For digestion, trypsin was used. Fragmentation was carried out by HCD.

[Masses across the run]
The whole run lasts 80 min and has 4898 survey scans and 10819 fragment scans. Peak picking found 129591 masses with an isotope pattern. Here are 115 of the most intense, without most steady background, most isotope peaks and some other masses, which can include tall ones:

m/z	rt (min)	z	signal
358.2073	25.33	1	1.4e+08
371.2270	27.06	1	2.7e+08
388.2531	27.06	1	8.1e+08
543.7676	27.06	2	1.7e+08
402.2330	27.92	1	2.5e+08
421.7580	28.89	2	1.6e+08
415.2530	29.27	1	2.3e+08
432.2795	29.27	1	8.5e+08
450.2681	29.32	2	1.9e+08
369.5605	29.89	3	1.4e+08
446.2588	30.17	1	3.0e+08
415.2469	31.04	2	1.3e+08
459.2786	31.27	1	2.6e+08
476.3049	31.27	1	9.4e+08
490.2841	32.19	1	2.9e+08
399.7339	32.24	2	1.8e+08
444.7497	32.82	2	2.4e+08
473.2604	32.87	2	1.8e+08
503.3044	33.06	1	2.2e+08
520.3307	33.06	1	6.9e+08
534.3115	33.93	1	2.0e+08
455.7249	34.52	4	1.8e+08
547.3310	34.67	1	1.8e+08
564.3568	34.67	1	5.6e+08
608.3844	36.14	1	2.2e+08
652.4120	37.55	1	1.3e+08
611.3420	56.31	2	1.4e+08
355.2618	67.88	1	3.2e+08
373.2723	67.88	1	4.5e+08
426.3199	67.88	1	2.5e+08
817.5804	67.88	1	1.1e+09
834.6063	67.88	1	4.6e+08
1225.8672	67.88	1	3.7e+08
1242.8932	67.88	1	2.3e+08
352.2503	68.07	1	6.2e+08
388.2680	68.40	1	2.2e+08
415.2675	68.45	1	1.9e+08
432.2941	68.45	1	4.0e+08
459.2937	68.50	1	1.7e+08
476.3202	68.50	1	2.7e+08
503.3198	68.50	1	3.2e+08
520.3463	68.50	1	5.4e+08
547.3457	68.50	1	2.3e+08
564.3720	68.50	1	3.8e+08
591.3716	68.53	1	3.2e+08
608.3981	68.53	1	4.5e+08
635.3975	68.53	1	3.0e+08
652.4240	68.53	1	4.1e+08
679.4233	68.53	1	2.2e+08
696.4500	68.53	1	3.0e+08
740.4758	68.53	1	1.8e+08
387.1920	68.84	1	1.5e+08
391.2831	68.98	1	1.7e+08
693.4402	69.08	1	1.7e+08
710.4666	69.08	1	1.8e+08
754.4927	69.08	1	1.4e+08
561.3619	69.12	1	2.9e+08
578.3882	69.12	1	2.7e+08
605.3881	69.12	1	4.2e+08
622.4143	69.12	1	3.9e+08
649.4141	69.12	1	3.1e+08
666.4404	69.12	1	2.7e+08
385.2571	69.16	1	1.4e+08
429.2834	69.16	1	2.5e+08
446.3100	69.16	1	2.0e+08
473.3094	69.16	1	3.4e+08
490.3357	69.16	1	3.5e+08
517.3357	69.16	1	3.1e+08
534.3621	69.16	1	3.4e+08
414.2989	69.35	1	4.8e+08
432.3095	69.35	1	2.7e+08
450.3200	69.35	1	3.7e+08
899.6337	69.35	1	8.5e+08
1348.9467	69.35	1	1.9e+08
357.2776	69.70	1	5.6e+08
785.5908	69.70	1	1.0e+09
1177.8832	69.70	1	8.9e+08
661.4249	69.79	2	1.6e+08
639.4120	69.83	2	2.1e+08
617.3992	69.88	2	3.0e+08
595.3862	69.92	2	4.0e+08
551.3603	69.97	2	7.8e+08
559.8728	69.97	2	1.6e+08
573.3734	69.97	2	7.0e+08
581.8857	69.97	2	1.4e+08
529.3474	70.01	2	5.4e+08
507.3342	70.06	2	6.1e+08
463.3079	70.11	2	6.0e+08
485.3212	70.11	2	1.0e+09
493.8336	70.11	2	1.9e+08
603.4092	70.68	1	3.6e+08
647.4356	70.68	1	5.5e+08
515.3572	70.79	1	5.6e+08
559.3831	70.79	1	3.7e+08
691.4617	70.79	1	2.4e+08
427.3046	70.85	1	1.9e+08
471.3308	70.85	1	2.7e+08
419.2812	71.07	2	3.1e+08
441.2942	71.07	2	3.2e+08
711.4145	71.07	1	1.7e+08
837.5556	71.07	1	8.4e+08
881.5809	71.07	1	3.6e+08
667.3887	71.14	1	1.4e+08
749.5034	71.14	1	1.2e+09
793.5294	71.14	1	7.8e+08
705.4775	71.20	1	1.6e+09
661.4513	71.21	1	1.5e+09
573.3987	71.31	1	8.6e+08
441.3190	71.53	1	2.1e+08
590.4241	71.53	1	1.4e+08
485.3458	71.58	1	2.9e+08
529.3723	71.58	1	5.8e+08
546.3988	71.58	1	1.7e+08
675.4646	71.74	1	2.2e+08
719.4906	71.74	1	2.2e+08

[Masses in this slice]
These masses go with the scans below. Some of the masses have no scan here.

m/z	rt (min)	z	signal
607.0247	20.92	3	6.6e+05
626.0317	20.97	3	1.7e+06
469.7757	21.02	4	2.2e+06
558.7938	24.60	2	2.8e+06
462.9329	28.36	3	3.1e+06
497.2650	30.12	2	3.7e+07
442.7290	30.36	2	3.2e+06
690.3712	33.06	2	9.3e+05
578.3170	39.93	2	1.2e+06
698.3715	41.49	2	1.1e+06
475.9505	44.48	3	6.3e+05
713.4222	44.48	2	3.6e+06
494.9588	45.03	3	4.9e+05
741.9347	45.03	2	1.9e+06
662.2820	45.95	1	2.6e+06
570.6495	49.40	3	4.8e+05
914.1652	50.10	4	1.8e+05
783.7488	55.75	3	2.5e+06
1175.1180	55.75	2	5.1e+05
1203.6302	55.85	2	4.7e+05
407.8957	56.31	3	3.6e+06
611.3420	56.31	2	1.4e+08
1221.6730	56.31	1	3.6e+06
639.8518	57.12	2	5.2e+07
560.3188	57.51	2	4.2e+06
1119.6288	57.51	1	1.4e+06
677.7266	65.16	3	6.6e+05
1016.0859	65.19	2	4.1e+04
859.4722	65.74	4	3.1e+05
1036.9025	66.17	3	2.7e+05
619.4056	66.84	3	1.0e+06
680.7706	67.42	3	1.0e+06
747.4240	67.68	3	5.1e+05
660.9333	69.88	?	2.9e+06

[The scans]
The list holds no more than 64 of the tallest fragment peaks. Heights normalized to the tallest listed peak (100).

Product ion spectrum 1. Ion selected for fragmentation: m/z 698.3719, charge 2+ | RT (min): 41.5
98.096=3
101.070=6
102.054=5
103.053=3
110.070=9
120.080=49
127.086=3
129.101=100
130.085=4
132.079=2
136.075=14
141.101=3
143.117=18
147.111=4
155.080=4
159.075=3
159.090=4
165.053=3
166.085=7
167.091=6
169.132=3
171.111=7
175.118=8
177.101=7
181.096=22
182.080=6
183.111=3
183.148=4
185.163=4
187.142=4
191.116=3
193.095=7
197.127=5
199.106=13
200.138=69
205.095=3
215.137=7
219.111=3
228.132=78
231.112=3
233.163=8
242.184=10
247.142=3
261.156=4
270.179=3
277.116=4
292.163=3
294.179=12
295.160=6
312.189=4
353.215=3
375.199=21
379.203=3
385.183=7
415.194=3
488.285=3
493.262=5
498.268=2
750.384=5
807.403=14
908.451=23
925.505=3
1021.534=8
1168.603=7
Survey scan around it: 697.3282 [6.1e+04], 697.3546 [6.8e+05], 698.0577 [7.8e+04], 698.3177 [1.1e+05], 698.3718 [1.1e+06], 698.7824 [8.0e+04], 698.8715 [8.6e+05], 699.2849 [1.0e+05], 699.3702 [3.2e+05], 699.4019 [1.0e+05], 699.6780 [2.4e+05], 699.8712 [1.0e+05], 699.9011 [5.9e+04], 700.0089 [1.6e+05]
Candidate: [Carbamidomethyl]-VAFITGGGSGIGFR
Probability: 70%
Identified fragments:
120.080  immonium F
129.101  a1
143.117  internal GI-CO
159.075  internal TG
171.111  internal GI
175.118  y1
177.101  internal GF-CO
187.142  internal IT-CO
191.116  internal AF-CO
197.127  internal IT-H2O
200.138  a2
205.095  internal GF
215.137  internal IT
219.111  internal AF
228.132  b2
233.163  internal FI-CO
261.156  internal FI
375.199  b3
379.203  y3
488.285  b4
750.384  y8
807.403  y9
908.451  y10
1021.534  y11
1168.603  y12

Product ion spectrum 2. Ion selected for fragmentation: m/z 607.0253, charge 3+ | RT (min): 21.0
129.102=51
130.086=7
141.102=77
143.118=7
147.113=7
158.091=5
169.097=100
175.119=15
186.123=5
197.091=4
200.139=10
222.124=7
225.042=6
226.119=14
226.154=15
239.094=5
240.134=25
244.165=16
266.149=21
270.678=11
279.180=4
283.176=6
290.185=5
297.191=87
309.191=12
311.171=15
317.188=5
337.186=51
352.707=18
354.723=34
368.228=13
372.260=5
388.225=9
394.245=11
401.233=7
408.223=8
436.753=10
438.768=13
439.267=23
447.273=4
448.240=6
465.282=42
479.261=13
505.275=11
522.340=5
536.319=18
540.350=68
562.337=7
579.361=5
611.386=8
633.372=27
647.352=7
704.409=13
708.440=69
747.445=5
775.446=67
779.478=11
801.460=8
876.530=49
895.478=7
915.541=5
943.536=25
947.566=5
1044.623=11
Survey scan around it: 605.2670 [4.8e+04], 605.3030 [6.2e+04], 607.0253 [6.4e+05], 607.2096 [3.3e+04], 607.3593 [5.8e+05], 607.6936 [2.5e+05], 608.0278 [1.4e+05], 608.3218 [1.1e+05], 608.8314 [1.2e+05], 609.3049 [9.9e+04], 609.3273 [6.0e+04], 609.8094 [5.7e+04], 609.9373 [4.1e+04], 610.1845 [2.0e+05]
Candidate: KPAAAPAPAPAPAPAPAKPK
Probability: 98%
Identified fragments:
129.102  y1-H2O
130.086  y1-NH3
141.102  internal PA-CO
147.113  y1
169.097  internal PA
200.139  internal AK
226.154  b2
240.134  internal PAA
244.165  y2
266.149  internal PAP
270.678  y5^2
279.180  b3-H2O
297.191  b3
311.171  internal PAAA
337.186  internal APAP
352.707  b8^2
354.723  y7^2
368.228  b4
372.260  y3
388.225  b9^2
394.245  internal PAKP
408.223  internal PAAAP
436.753  b10^2
438.768  y9^2
439.267  b5
465.282  internal PAPAK
479.261  internal PAAAPA
505.275  internal PAPAPA
536.319  b6
540.350  y5
562.337  internal PAPAKP
611.386  y6
704.409  b8
708.440  y7
747.445  a9
775.446  b9
779.478  y8
876.530  y9
915.541  a11
943.536  b11
947.566  y10
1044.623  y11

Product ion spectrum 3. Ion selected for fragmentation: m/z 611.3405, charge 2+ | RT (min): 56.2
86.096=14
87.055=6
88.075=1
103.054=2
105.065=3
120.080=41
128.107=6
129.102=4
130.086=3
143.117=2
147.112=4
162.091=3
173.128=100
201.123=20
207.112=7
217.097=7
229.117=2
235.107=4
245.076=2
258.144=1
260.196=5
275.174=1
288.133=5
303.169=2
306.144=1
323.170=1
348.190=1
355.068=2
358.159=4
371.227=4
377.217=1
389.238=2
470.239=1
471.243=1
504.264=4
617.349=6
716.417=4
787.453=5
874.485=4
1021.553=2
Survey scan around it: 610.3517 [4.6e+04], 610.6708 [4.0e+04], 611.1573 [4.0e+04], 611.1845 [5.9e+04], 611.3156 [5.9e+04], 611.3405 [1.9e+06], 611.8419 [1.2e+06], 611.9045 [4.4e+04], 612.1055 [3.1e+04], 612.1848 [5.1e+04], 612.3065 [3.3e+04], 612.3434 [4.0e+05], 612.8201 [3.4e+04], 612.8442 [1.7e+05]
Candidate: SIFSAVLDELK
Probability: 99%
Identified fragments:
86.096  immonium L/I
120.080  immonium F
129.102  y1-H2O
130.086  y1-NH3
147.112  y1
173.128  a2
201.123  b2
207.112  internal FS-CO
217.097  internal FS-H2O
229.117  internal LD
235.107  internal FS
245.076  internal DE
258.144  internal SAV
260.196  y2
288.133  internal FSA-H2O
306.144  internal FSA
348.190  b3
358.159  internal LDE
371.227  y3-H2O
389.238  y3
471.243  internal LDEL
504.264  y4
617.349  y5
716.417  y6
787.453  y7
874.485  y8
1021.553  y9

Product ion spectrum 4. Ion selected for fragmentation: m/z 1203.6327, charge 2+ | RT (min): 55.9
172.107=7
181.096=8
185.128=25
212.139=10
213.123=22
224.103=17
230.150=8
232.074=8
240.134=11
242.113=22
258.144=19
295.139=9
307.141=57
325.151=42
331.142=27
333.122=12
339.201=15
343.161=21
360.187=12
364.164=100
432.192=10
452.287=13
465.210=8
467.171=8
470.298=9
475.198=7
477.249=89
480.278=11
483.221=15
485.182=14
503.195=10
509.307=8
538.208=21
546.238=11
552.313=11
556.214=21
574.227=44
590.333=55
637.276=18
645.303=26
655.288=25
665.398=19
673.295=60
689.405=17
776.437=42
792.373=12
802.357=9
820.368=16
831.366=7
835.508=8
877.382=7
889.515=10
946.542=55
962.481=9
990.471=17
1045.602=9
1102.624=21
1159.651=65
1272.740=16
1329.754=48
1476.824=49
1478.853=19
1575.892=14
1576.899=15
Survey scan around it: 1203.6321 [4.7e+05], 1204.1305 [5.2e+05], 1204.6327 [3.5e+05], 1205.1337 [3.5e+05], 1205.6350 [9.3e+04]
Candidate: [Carbamidomethyl]-VTPGSTC[Carbamidomethyl]AVFGLGGVGLSVIIGC[Carbamidomethyl]K
Probability: 70%
Identified fragments:
224.103  internal PGS-H2O
230.150  a2
232.074  internal C[Carbamidomethyl]A
240.134  b2-H2O
242.113  internal PGS
258.144  b2
307.141  y2
331.142  internal C[Carbamidomethyl]AV
333.122  internal TC[Carbamidomethyl]A
343.161  internal TPGS
364.164  y3
432.192  internal TC[Carbamidomethyl]AV
477.249  y4
503.195  internal PGSTC[Carbamidomethyl]
574.227  internal PGSTC[Carbamidomethyl]A
590.333  y5
689.405  y6
776.437  y7
831.366  b8
889.515  y8
946.542  y9
1045.602  y10
1102.624  y11
1159.651  y12
1272.740  y13
1329.754  y14
1476.824  y15
1575.892  y16
1576.899  y16+i

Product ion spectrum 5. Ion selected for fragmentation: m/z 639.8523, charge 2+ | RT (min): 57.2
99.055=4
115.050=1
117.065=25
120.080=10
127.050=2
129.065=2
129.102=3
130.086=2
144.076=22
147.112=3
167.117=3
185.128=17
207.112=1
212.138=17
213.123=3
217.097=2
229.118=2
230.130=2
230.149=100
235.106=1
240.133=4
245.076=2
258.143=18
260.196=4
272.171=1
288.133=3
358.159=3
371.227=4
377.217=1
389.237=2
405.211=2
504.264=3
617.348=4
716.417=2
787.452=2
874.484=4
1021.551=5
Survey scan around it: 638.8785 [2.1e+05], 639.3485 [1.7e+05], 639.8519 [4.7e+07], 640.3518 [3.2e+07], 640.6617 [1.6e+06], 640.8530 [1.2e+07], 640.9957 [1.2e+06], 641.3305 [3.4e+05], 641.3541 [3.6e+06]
Against scan 3, this peptide measures about 57.02 Da heavier. The peaks in common include scan 3's y2, y3, y4, y5, y6, y7, y8 and y9. Shifted by that mass: scan 3's b2 to 258.143, b3 to 405.211.
Candidate: [Carbamidomethyl]-SIFSAVLDELK
Probability: 70%
Identified fragments:
117.065  a1
120.080  immonium F
129.102  y1-H2O
130.086  y1-NH3
147.112  y1
207.112  internal FS-CO
217.097  internal FS-H2O
229.118  internal LD
230.149  a2
235.106  internal FS
240.133  b2-H2O
245.076  internal DE
258.143  b2
260.196  y2
358.159  internal LDE
371.227  y3-H2O
377.217  a3
389.237  y3
405.211  b3
504.264  y4
617.348  y5
716.417  y6
787.452  y7
874.484  y8
1021.551  y9

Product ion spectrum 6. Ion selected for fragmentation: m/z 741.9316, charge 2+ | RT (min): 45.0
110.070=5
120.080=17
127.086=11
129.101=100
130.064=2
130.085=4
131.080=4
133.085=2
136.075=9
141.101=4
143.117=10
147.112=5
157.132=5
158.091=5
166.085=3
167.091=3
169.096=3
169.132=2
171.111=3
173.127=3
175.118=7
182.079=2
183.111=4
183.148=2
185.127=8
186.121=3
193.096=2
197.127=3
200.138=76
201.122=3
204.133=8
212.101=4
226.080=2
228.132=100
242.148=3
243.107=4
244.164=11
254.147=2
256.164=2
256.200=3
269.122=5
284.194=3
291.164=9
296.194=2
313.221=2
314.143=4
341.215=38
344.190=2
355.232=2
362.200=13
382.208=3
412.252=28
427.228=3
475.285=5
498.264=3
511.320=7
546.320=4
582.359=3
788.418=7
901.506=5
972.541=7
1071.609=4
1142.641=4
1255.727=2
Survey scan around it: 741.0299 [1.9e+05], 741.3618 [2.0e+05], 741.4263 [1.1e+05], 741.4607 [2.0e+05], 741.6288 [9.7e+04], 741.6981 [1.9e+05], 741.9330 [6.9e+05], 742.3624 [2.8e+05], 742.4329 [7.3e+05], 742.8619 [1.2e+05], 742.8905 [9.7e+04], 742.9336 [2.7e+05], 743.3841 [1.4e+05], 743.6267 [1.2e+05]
Candidate: [Carbamidomethyl]-VAIAVAINQAIASGK
Probability: 75%
Identified fragments:
129.101  a1
130.085  y1-NH3
143.117  internal AV-CO
147.112  y1
157.132  internal AI-CO
171.111  internal AV
185.127  internal AI
186.121  y2-H2O
200.138  a2
204.133  y2
228.132  b2
242.148  internal AVA
243.107  internal NQ
256.164  internal AIA
284.194  internal IAV
291.164  y3
313.221  a3
314.143  internal NQA
341.215  b3
344.190  y4-H2O
355.232  internal AIAV
362.200  y4
412.252  b4
427.228  internal AINQ
475.285  y5
511.320  b5
546.320  y6
582.359  b6
788.418  y8
901.506  y9
972.541  y10
1071.609  y11
1142.641  y12
1255.727  y13

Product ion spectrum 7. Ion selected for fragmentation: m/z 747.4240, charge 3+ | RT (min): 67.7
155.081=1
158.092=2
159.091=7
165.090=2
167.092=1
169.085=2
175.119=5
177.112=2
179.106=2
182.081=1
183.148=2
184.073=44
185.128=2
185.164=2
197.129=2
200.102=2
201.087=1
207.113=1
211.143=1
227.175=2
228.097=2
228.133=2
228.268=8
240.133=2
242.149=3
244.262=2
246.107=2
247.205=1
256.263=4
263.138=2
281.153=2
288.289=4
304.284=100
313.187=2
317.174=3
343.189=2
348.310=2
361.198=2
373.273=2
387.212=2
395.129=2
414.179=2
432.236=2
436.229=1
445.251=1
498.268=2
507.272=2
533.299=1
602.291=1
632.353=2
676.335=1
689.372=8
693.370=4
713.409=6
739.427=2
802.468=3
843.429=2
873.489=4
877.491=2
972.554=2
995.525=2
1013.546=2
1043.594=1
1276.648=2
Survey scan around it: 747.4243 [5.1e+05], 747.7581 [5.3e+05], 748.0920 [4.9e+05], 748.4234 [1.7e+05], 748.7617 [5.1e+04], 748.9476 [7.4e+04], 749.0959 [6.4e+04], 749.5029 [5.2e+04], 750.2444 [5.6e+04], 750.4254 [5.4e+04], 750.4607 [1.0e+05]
Candidate: [Carbamidomethyl]-STWLGVAALGLAAVALGTVAWR
Probability: 75%
Identified fragments:
158.092  y1-NH3
159.091  immonium W
175.119  y1
228.097  b2-H2O
246.107  b2
343.189  y2-H2O
361.198  y2
414.179  b3-H2O
432.236  y3
602.291  b5
632.353  y5
689.372  y6
802.468  y7
843.429  b8
873.489  y8
972.554  y9
995.525  b10-H2O
1013.546  b10
1043.594  y10

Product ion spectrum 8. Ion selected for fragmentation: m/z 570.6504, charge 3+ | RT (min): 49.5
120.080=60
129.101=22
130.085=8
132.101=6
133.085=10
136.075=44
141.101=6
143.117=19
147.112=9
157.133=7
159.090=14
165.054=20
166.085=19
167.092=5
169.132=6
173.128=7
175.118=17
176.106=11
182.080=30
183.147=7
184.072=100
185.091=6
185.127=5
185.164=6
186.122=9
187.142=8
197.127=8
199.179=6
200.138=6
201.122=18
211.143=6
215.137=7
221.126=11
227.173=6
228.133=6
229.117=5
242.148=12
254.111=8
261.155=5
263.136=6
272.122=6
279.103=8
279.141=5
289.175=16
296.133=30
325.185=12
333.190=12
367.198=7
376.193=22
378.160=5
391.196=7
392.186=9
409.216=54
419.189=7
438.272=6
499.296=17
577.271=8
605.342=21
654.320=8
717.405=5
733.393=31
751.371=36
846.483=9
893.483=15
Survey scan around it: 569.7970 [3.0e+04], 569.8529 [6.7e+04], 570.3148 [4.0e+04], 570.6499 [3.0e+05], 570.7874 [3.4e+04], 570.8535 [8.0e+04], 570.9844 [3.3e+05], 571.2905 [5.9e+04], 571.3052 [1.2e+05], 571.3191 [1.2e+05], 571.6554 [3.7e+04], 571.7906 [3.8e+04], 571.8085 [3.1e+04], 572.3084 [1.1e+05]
Candidate: [Carbamidomethyl]-THLPVQLLPSSFWK
Probability: 50%
Close rivals: TH[Carbamidomethyl]LPVQLLPSSFWK (25%)
Positional isomers that this scan does not fully resolve.
Identified fragments under the best match:
120.080  immonium F
129.101  y1-H2O
130.085  y1-NH3
147.112  y1
159.090  immonium W
254.111  internal PSS-H2O
272.122  internal PSS
296.133  b2
325.185  internal PVQ
333.190  y2
367.198  b6^2
376.193  y6^2
409.216  b3
419.189  internal PSSF
605.342  b5
654.320  y5
733.393  b6
751.371  y6
846.483  b7

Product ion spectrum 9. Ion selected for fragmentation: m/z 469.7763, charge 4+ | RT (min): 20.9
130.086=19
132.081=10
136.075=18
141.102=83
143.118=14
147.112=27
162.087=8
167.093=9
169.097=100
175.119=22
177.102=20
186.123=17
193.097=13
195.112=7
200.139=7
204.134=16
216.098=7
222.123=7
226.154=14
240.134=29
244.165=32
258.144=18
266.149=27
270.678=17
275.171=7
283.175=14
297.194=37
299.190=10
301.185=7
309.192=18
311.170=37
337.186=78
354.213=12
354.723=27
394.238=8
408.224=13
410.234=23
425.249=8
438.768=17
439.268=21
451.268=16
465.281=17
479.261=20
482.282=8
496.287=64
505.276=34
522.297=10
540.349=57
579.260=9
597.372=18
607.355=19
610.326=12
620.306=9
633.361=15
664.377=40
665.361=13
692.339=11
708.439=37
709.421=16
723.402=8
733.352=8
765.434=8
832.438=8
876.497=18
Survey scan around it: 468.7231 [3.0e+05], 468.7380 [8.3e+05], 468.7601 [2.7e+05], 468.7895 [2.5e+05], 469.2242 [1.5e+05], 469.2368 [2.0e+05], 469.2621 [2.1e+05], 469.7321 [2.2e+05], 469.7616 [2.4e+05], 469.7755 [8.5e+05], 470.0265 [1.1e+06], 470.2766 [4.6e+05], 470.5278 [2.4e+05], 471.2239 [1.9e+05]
Compared with scan 2, the neutral mass is about 57.02 Da heavier. Recurring here: that scan's y1, y2, y5, y5^2, y7, y7^2 and y9^2. Shifted by that mass: that scan's b2 to 283.175, b3 to 354.213, b4 to 425.249, b5 to 496.287.
Candidate: [Carbamidomethyl]-KPAAAPAPAPAPAPAPAKPK
Probability: 85%
Identified fragments:
130.086  y1-NH3
147.112  y1
169.097  b3-NH3^2
186.123  b1
200.139  internal AK
226.154  y2-H2O
240.134  b5-NH3^2
244.165  y2
266.149  b2-NH3
270.678  y5^2
283.175  b2
297.194  internal PAK
311.170  internal PAAA
337.186  b3-NH3
354.213  b3
354.723  y7^2
408.224  b4-NH3
425.249  b4
438.768  y9^2
465.281  internal PAPAK
479.261  b5-NH3
496.287  b5
505.276  internal PAPAPA
540.349  y5
664.377  b7
708.439  y7

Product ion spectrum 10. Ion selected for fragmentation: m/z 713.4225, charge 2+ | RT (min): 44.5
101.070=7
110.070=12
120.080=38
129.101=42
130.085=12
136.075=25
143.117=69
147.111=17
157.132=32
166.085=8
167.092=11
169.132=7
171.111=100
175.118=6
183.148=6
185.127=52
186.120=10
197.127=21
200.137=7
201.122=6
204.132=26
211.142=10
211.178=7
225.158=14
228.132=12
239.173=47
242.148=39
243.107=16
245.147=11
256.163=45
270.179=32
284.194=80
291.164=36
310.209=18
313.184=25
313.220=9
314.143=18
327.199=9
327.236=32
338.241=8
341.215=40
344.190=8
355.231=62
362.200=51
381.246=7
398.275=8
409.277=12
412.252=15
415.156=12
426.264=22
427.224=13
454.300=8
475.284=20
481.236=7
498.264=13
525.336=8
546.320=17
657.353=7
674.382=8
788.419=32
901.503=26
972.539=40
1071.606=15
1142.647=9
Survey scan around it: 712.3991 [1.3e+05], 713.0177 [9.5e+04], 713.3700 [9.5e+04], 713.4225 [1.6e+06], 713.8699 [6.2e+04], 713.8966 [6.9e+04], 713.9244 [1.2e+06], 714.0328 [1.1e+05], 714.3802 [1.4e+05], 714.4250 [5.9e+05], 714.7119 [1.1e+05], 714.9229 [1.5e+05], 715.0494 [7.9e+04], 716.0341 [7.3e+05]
Candidate: VAIAVAINQAIASGK
Probability: 99%
Identified fragments:
101.070  immonium Q
129.101  y1-H2O
130.085  y1-NH3
143.117  a2
147.111  y1
157.132  internal AI-CO
171.111  b2
185.127  internal AI
186.120  y2-H2O
200.137  internal IN-CO
204.132  y2
228.132  internal IN
242.148  internal AVA
243.107  internal NQ
256.163  internal AIA
284.194  b3
291.164  y3
313.184  internal QAI
314.143  internal NQA
327.236  a4
344.190  y4-H2O
355.231  b4
362.200  y4
427.224  internal AINQ
454.300  b5
475.284  y5
525.336  b6
546.320  y6
657.353  y7-NH3
674.382  y7
788.419  y8
901.503  y9
972.539  y10
1071.606  y11
1142.647  y12

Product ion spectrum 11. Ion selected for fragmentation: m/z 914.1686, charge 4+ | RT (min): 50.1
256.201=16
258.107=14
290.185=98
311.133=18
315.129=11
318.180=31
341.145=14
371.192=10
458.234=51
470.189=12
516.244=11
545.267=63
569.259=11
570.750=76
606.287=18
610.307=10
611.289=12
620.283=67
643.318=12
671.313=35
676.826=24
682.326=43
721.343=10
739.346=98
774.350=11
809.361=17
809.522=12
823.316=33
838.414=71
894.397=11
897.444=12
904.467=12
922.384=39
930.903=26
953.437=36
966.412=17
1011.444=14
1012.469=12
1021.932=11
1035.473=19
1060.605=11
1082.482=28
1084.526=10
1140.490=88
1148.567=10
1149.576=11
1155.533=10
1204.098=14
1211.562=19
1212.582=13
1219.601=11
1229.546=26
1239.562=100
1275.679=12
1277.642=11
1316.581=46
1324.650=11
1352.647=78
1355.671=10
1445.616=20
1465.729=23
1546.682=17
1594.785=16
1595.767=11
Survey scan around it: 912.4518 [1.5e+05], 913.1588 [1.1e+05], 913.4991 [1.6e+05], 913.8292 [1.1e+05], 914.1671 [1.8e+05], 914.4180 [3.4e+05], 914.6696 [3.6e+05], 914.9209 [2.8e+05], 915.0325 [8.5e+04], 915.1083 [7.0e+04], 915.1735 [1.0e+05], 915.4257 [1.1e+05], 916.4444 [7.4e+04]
Candidate: [Carbamidomethyl]-FLSEHPGGEEVLLEQAGADATESFEDVGHSPDAR
Probability: 30%
Close rivals: FLSEH[Carbamidomethyl]PGGEEVLLEQAGADATESFEDVGHSPDAR (5%)
Positional isomers that this scan does not fully resolve.
Identified fragments under the best match:
258.107  internal EQ
290.185  a2
315.129  internal AGAD
318.180  b2
341.145  internal PGGE
371.192  internal LEQ
458.234  y4
470.189  internal PGGEE
516.244  b4-H2O
545.267  y5
569.259  internal PGGEEV
570.750  b10^2
620.283  b11^2
643.318  a5
671.313  b5
676.826  b12^2
682.326  y6
721.343  y7-H2O
739.346  y7
809.361  y15^2
838.414  y8
897.444  b16^2
922.384  y18-NH3^2
930.903  y18^2
953.437  y9
966.412  y19^2
1011.444  b9
1021.932  y20-NH3^2
1082.482  y10
1140.490  b10
1211.562  a11
1229.546  y11
1239.562  b11
1316.581  y12
1324.650  a12
1352.647  b12
1445.616  y13
1465.729  b13
1546.682  y14
1594.785  b14

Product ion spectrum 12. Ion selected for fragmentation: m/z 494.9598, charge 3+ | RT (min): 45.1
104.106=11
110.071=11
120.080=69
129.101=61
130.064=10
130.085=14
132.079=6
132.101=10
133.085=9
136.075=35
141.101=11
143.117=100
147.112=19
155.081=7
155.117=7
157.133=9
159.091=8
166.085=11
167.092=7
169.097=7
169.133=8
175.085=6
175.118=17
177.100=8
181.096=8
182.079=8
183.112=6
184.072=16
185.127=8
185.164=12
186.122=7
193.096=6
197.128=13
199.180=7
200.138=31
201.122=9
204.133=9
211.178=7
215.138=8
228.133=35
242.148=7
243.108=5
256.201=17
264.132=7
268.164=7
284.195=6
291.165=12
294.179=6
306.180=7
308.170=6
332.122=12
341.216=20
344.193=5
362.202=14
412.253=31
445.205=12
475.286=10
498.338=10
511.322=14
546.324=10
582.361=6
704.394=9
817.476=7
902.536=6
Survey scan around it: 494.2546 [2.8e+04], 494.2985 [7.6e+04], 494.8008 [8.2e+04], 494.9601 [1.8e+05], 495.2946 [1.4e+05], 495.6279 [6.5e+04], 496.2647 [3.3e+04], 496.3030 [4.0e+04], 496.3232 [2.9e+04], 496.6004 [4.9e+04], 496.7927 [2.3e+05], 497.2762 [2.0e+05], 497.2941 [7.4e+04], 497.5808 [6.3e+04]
Compared with scan 10, the neutral mass is about 57.03 Da heavier. The peaks in common include scan 10's y1, y2, y3, y4, y5 and y6. Moved by the same mass: scan 10's b2 to 228.133, b3 to 341.216, b4 to 412.253, b5 to 511.322, b6 to 582.361.
Candidate: [Carbamidomethyl]-VAIAVAINQAIASGK
Probability: 75%
Identified fragments:
129.101  a1
130.085  y1-NH3
147.112  y1
186.122  y2-H2O
200.138  a2
204.133  y2
228.133  b2
242.148  internal AVA
284.195  internal IAV
291.165  y3
341.216  b3
344.193  y4-H2O
362.202  y4
412.253  b4
475.286  y5
511.322  b5
546.324  y6
582.361  b6

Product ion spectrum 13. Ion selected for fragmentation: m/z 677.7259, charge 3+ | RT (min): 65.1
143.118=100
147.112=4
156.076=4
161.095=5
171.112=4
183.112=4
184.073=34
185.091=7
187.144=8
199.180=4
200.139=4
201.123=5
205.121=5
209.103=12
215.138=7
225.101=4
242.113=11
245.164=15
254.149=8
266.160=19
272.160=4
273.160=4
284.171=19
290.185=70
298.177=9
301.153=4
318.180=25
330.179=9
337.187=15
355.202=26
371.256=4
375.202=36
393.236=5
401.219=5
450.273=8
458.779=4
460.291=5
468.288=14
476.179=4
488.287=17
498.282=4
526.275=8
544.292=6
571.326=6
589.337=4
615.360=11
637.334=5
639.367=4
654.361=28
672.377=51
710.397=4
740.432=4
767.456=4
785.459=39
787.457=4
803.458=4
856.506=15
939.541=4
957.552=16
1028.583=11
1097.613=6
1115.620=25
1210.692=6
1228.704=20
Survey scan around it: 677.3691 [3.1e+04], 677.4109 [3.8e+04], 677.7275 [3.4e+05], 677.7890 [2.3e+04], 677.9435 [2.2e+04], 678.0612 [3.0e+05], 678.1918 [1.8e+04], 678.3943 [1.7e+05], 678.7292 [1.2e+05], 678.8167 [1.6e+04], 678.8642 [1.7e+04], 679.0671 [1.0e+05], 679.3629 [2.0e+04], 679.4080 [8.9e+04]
Candidate: [Carbamidomethyl]-LFGLTTILSATALGFLAHK
Probability: 90%
Identified fragments:
143.118  a1
147.112  y1
171.112  b1
183.112  internal LS-H2O
187.144  internal LT-CO
201.123  internal LS
209.103  internal AH
215.138  internal LT
254.149  internal GLT-H2O
266.160  y2-H2O
272.160  internal GLT
284.171  y2
290.185  a2
318.180  b2
375.202  b3
393.236  y7^2
460.291  a4
468.288  y4
488.287  b4
571.326  b5-H2O
589.337  b5
615.360  y5
672.377  y6
785.459  y7
803.458  b7
856.506  y8
939.541  y9-H2O
957.552  y9
1028.583  y10
1097.613  y11-H2O
1115.620  y11
1210.692  y12-H2O
1228.704  y12

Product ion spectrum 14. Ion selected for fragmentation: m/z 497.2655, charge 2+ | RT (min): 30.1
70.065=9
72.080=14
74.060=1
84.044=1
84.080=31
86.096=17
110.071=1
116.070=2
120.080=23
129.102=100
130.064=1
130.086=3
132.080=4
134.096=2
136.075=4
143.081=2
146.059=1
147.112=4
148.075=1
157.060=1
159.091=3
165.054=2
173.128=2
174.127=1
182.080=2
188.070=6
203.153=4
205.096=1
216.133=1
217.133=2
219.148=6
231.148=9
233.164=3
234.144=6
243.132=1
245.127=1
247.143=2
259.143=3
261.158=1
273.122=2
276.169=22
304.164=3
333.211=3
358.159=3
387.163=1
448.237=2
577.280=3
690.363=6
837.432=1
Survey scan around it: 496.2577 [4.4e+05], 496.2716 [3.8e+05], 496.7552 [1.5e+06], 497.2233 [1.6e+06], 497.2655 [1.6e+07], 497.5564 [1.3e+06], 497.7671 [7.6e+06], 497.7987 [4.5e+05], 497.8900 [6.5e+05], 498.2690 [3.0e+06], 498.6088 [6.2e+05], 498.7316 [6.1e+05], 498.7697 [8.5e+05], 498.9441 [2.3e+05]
Candidate: [Carbamidomethyl]-VFIEDVSK
Probability: 75%
Identified fragments:
72.080  immonium V
84.044  immonium E-H2O
84.080  immonium K-NH3
86.096  immonium L/I
120.080  immonium F
129.102  a1
130.086  y1-NH3
147.112  y1
216.133  y2-H2O
233.164  internal FI-CO
234.144  y2
243.132  internal IE
261.158  internal FI
276.169  a2
304.164  b2
333.211  y3
358.159  internal IED
448.237  y4
577.280  y5
690.363  y6
837.432  y7

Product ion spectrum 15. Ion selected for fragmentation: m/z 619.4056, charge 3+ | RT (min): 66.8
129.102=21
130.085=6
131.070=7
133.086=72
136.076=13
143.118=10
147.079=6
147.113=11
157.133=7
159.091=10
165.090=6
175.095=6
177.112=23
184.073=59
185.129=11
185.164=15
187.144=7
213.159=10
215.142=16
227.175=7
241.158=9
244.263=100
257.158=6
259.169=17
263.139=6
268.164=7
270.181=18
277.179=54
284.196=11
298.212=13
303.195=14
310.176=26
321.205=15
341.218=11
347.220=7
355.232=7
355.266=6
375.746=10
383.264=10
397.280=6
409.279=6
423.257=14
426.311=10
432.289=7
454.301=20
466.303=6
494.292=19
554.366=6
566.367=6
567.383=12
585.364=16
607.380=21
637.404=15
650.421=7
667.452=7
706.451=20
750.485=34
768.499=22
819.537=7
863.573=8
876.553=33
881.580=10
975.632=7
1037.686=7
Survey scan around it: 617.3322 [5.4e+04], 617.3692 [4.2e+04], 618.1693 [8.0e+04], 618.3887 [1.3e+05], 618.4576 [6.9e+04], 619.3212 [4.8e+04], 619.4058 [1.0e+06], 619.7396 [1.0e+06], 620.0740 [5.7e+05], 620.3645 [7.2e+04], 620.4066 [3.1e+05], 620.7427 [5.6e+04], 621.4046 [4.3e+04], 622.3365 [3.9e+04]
Candidate: [Carbamidomethyl]-AKLLALTLVGLVLALYK
Probability: 60%
Close rivals: AK[Carbamidomethyl]LLALTLVGLVLALYK (5%)
Positional isomers that this scan does not fully resolve.
Identified fragments under the best match:
129.102  y1-H2O
130.085  y1-NH3
136.076  immonium Y
147.079  y2-NH3^2
147.113  y1
177.112  b3-NH3^2
257.158  b2
270.181  internal LVG
284.196  internal VLA
298.212  internal LLA
310.176  y2
375.746  b7-H2O^2
383.264  internal LVGL
397.280  internal LVLA
423.257  y3
432.289  b8-H2O^2
466.303  b4-NH3
494.292  y4
554.366  b5
607.380  y5
650.421  b6-NH3
667.452  b6
706.451  y6
750.485  b7-H2O
768.499  b7
819.537  y7
863.573  b8-H2O
876.553  y8
881.580  b8
975.632  y9
1037.686  b10

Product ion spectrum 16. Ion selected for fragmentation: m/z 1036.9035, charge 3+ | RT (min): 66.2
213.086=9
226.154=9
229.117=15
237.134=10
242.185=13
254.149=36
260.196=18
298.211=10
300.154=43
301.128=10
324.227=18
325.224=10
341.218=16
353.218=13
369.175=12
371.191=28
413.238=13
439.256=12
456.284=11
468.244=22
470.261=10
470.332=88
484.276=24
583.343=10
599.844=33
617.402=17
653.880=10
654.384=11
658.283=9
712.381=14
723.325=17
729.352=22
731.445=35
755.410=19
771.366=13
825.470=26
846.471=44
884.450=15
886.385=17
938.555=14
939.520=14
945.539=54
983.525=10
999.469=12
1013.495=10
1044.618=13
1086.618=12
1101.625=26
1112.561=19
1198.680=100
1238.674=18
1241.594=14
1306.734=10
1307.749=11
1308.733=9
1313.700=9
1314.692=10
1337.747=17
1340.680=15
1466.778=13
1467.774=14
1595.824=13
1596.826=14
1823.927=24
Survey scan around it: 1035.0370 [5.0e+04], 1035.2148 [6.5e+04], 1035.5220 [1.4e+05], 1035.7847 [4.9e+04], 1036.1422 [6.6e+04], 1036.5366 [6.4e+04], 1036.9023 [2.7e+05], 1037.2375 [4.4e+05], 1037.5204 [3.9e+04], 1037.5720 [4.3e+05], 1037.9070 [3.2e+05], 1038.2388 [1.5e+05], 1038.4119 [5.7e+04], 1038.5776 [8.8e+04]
Candidate: AVEILADIIQNSTLGEAEIERERGVILR picked at isotope +1
Probability: 50%
Close rivals: AVEILADIIQN[Deamidated]STLGEAEIERERGVILR (5%)
The extra dalton could be deamidation or an isotope peak.
Identified fragments under the best match:
300.154  b3
413.238  b4
712.381  b7
825.470  b8
938.555  b9

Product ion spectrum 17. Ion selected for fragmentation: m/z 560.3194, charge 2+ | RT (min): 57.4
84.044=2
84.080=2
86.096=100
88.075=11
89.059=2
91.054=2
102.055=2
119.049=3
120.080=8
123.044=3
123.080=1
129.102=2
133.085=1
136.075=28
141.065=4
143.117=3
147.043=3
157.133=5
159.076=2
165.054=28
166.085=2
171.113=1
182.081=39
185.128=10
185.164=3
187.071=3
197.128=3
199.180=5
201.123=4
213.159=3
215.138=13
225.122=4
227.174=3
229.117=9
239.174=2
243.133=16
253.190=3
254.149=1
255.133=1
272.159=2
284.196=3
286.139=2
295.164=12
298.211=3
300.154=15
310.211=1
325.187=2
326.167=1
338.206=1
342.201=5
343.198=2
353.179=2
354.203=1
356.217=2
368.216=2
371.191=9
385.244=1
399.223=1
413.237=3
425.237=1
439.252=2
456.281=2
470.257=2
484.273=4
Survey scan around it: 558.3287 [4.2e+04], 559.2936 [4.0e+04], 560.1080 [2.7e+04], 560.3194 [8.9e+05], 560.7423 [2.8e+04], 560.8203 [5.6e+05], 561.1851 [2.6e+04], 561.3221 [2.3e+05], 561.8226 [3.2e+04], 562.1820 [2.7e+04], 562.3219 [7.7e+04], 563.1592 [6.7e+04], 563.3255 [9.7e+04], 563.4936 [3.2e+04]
Candidate: ADIALVELLY
Probability: 99%
Identified fragments:
84.044  immonium E-H2O
86.096  immonium L/I
102.055  immonium E
136.075  immonium Y
157.133  internal IA-CO
159.076  a2
182.081  y1
185.128  internal IA
185.164  internal LV-CO
187.071  b2
199.180  internal LL-CO
201.123  internal DI-CO
213.159  internal LV
215.138  internal EL-CO
225.122  internal EL-H2O
227.174  internal LL
229.117  internal DI
243.133  internal EL
272.159  a3
284.196  internal ALV
295.164  y2
298.211  internal IAL
300.154  b3
338.206  internal ELL-H2O
342.201  internal LVE
343.198  a4
353.179  b4-H2O
356.217  internal ELL
371.191  b4
413.237  internal DIAL
456.281  a5
484.273  b5

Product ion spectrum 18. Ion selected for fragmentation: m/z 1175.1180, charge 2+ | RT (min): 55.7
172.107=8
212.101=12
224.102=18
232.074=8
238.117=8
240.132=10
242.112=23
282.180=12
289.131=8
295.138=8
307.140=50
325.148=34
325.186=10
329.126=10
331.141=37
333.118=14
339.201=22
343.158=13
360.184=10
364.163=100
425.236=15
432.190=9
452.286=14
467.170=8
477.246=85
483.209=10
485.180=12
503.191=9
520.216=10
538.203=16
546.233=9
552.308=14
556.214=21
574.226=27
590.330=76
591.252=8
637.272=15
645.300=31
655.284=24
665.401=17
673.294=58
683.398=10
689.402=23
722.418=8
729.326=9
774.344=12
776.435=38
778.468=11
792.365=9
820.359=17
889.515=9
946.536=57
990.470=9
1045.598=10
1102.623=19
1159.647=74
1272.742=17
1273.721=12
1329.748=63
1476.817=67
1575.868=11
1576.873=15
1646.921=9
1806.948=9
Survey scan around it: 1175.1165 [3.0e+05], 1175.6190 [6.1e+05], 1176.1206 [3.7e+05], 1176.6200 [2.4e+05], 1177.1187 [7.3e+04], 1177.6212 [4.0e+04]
Candidate: VTPGSTC[Carbamidomethyl]AVFGLGGVGLSVIIGC[Carbamidomethyl]K
Probability: 99%
Identified fragments:
224.102  internal PGS-H2O
232.074  internal C[Carbamidomethyl]A
242.112  internal PGS
289.131  y2-H2O
307.140  y2
331.141  internal C[Carbamidomethyl]AV
333.118  internal TC[Carbamidomethyl]A
343.158  internal TPGS
364.163  y3
432.190  internal TC[Carbamidomethyl]AV
477.246  y4
503.191  internal PGSTC[Carbamidomethyl]
574.226  internal PGSTC[Carbamidomethyl]A
590.330  y5
689.402  y6
774.344  b8
776.435  y7
889.515  y8
946.536  y9
1045.598  y10
1102.623  y11
1159.647  y12
1272.742  y13
1329.748  y14
1476.817  y15
1575.868  y16
1576.873  y16+i
1646.921  y17
1806.948  y18

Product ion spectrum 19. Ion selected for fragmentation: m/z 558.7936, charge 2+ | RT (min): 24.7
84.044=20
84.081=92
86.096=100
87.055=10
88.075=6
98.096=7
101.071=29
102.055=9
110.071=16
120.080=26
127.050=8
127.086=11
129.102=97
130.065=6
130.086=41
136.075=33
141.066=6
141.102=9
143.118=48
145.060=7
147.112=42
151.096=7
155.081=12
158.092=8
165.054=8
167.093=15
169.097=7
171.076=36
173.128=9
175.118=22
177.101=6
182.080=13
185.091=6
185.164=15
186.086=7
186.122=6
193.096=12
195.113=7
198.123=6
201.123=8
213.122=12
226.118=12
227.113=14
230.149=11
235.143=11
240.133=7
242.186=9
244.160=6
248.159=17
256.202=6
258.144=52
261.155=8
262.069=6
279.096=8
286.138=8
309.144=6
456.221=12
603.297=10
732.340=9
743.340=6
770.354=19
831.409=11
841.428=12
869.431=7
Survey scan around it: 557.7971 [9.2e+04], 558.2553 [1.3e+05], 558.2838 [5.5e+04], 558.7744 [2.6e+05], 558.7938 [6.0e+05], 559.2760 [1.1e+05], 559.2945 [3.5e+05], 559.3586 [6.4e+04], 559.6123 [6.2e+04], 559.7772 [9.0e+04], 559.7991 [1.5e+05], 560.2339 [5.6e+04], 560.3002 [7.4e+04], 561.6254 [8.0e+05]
Candidate: SRPDAWGVTK
Probability: 80%
Identified fragments:
84.081  immonium K-NH3
129.102  y1-H2O
130.086  y1-NH3
147.112  y1
227.113  b2-NH3
230.149  y2-H2O
248.159  y2
456.221  b4
770.354  b7
841.428  a8
869.431  b8

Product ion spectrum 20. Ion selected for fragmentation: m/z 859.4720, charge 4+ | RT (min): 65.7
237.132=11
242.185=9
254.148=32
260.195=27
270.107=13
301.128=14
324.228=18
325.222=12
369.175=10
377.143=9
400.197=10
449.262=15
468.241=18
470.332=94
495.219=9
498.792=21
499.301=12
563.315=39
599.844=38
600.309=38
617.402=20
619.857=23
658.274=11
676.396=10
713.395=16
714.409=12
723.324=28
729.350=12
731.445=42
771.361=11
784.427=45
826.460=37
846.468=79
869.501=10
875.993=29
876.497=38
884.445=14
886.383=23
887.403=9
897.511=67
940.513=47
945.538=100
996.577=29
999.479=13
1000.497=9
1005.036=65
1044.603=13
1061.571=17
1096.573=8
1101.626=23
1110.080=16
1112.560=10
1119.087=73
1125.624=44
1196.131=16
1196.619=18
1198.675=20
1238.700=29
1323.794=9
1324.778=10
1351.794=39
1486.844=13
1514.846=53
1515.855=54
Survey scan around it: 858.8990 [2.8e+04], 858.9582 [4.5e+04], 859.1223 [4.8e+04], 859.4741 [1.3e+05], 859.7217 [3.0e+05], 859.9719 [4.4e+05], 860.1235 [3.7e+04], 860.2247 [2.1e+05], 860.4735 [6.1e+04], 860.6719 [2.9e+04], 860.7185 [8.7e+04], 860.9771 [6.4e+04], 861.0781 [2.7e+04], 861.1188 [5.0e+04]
Candidate: [Carbamidomethyl]-LSRADIALVELLYHVEELDPGVVDNFPLLK
Probability: 25%
Close rivals: LSRAD[Carbamidomethyl]IALVELLYHVEELDPGVVDNFPLLK (10%)
Positional isomers that this scan does not fully resolve.
Identified fragments under the best match:
237.132  internal HV
242.185  y2-H2O
254.148  internal PGV
260.195  y2
270.107  internal DPG
301.128  internal YH
324.228  internal PLL
369.175  internal DPGV
377.143  internal DNF
400.197  internal YHV
449.262  b8^2
468.241  internal PGVVD
470.332  y4
495.219  internal HVEE
498.792  b9^2
563.315  b10^2
599.844  y11^2
600.309  b5
617.402  y5
619.857  b11^2
676.396  b12^2
713.395  b6
714.409  y6-NH3
731.445  y6
784.427  b7
826.460  b14^2
846.468  y7
875.993  b15^2
876.497  b15^2+i
897.511  b8
940.513  b16^2
945.538  y8
996.577  b9
1005.036  b17^2
1044.603  y9
1061.571  b18^2
1101.626  y10
1110.080  b19-H2O^2
1119.087  b19^2
1125.624  b10
1196.131  b21^2
1198.675  y11
1238.700  b11
1323.794  a12
1351.794  b12
1514.846  b13
1515.855  b13+i

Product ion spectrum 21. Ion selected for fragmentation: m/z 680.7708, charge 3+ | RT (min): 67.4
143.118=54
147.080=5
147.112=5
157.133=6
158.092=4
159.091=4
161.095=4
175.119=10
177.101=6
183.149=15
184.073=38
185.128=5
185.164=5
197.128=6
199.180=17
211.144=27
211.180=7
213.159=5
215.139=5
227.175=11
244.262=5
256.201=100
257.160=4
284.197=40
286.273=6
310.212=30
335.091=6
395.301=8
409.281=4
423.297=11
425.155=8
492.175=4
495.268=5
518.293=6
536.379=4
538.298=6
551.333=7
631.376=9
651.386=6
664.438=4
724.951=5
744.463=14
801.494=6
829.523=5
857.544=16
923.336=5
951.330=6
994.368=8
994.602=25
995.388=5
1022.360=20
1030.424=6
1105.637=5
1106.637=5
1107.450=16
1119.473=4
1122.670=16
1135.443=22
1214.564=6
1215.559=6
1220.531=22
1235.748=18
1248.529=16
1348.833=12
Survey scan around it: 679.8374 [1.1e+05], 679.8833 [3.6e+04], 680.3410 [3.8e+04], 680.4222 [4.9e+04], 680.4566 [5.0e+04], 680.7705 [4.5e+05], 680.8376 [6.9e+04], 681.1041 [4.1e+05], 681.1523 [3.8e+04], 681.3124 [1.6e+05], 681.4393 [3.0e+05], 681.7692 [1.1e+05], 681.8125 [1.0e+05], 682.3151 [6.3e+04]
Candidate: [Carbamidomethyl]-LLVPLVLLQHLLLELTR
Probability: 65%
Identified fragments:
143.118  a1
158.092  y1-NH3
175.119  y1
183.149  internal PL-CO
185.164  internal LV-CO
197.128  internal VP
199.180  internal LL-CO
211.144  internal PL
213.159  internal LV
215.139  internal LT
227.175  internal LL
256.201  a2
284.197  b2
310.212  internal LVP
409.281  internal VPLV
423.297  internal LVPL
518.293  y4
536.379  internal PLVLL
631.376  y5
664.438  internal PLVLLQ
744.463  y6
829.523  y14^2
857.544  y7
994.602  y8
1105.637  y9-NH3
1106.637  y9-NH3+i
1122.670  y9
1235.748  y10
1348.833  y11

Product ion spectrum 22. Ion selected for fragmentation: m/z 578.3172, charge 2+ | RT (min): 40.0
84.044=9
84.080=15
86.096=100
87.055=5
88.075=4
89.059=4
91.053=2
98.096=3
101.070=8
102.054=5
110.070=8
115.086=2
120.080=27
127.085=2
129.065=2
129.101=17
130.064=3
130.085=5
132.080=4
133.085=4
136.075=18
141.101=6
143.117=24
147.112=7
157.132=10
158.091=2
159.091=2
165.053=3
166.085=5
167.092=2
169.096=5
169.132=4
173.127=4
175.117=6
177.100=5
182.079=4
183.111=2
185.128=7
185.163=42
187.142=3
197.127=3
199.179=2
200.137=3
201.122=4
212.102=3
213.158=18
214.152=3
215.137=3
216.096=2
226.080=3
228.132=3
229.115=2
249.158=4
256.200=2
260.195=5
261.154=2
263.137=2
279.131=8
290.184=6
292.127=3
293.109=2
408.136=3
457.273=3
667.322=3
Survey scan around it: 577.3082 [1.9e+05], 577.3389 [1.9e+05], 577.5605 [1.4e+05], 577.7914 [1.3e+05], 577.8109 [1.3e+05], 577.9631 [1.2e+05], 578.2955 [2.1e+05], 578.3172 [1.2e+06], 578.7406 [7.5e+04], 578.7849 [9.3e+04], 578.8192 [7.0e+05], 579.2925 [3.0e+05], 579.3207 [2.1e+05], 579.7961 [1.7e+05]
Candidate: LVLYYEDIK
Probability: 25%
Identified fragments:
84.044  immonium E-H2O
84.080  immonium K-NH3
86.096  immonium L/I
102.054  immonium E
129.101  y1-H2O
130.085  y1-NH3
136.075  immonium Y
147.112  y1
185.163  a2
213.158  b2
260.195  y2
667.322  y5

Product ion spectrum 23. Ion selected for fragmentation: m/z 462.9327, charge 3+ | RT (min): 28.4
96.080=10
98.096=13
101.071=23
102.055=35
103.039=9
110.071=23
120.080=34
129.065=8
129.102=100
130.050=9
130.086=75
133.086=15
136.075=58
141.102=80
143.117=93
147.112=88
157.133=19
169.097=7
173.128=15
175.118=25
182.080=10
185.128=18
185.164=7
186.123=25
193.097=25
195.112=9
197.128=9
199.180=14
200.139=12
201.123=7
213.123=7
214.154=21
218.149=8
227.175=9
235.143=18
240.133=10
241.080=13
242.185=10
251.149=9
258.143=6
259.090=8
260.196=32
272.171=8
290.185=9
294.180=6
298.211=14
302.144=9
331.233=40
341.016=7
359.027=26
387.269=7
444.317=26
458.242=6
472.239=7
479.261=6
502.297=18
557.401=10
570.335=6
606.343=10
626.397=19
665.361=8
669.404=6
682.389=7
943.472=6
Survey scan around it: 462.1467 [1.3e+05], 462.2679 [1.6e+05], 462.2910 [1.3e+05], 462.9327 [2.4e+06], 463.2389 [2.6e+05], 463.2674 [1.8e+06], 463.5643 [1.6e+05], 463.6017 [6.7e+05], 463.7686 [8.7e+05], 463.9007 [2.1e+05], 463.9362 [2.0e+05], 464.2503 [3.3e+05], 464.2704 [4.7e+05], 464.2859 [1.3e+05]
Candidate: [Carbamidomethyl]-KKEEEELIALK
Probability: 60%
Close rivals: K[Carbamidomethyl]KEEEELIALK (10%)
Positional isomers that this scan does not fully resolve.
Identified fragments under the best match:
102.055  immonium E
129.102  y1-H2O
130.086  y1-NH3
147.112  y1
186.123  b1
242.185  y2-H2O
260.196  y2
298.211  internal LIA
331.233  y3
444.317  y4
472.239  b7^2
557.401  y5
943.472  b7

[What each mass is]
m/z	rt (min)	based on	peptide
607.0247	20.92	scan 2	KPAAAPAPAPAPAPAPAKPK
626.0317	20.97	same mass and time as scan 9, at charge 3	[Carbamidomethyl]-KPAAAPAPAPAPAPAPAKPK
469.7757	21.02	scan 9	[Carbamidomethyl]-KPAAAPAPAPAPAPAPAKPK
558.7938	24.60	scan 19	SRPDAWGVTK (uncertain)
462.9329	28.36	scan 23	[Carbamidomethyl]-KKEEEELIALK (uncertain)
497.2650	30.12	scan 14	[Carbamidomethyl]-VFIEDVSK (uncertain)
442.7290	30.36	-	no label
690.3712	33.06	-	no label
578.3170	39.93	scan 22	LVLYYEDIK (only a guess)
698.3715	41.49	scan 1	[Carbamidomethyl]-VAFITGGGSGIGFR (uncertain)
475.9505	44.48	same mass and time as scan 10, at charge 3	VAIAVAINQAIASGK
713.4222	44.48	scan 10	VAIAVAINQAIASGK
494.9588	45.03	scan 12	[Carbamidomethyl]-VAIAVAINQAIASGK (uncertain)
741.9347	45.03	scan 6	[Carbamidomethyl]-VAIAVAINQAIASGK (uncertain)
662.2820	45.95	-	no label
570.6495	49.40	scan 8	[Carbamidomethyl]-THLPVQLLPSSFWK (only a guess)
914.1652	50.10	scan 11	[Carbamidomethyl]-FLSEHPGGEEVLLEQAGADATESFEDVGHSPDAR (only a guess)
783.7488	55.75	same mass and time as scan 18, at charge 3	VTPGSTC[Carbamidomethyl]AVFGLGGVGLSVIIGC[Carbamidomethyl]K
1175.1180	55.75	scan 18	VTPGSTC[Carbamidomethyl]AVFGLGGVGLSVIIGC[Carbamidomethyl]K
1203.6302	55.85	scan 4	[Carbamidomethyl]-VTPGSTC[Carbamidomethyl]AVFGLGGVGLSVIIGC[Carbamidomethyl]K (uncertain)
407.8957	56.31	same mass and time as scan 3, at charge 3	SIFSAVLDELK
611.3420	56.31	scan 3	SIFSAVLDELK
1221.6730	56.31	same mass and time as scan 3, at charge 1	SIFSAVLDELK
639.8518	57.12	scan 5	[Carbamidomethyl]-SIFSAVLDELK (uncertain)
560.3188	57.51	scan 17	ADIALVELLY
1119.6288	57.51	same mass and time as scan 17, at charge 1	ADIALVELLY
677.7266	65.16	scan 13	[Carbamidomethyl]-LFGLTTILSATALGFLAHK
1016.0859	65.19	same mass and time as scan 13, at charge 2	[Carbamidomethyl]-LFGLTTILSATALGFLAHK
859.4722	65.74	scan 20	[Carbamidomethyl]-LSRADIALVELLYHVEELDPGVVDNFPLLK (only a guess)
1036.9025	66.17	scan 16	AVEILADIIQNSTLGEAEIERERGVILR picked at isotope +1 (uncertain)
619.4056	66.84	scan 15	[Carbamidomethyl]-AKLLALTLVGLVLALYK (uncertain)
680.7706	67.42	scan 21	[Carbamidomethyl]-LLVPLVLLQHLLLELTR (uncertain)
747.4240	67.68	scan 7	[Carbamidomethyl]-STWLGVAALGLAAVALGTVAWR (uncertain)
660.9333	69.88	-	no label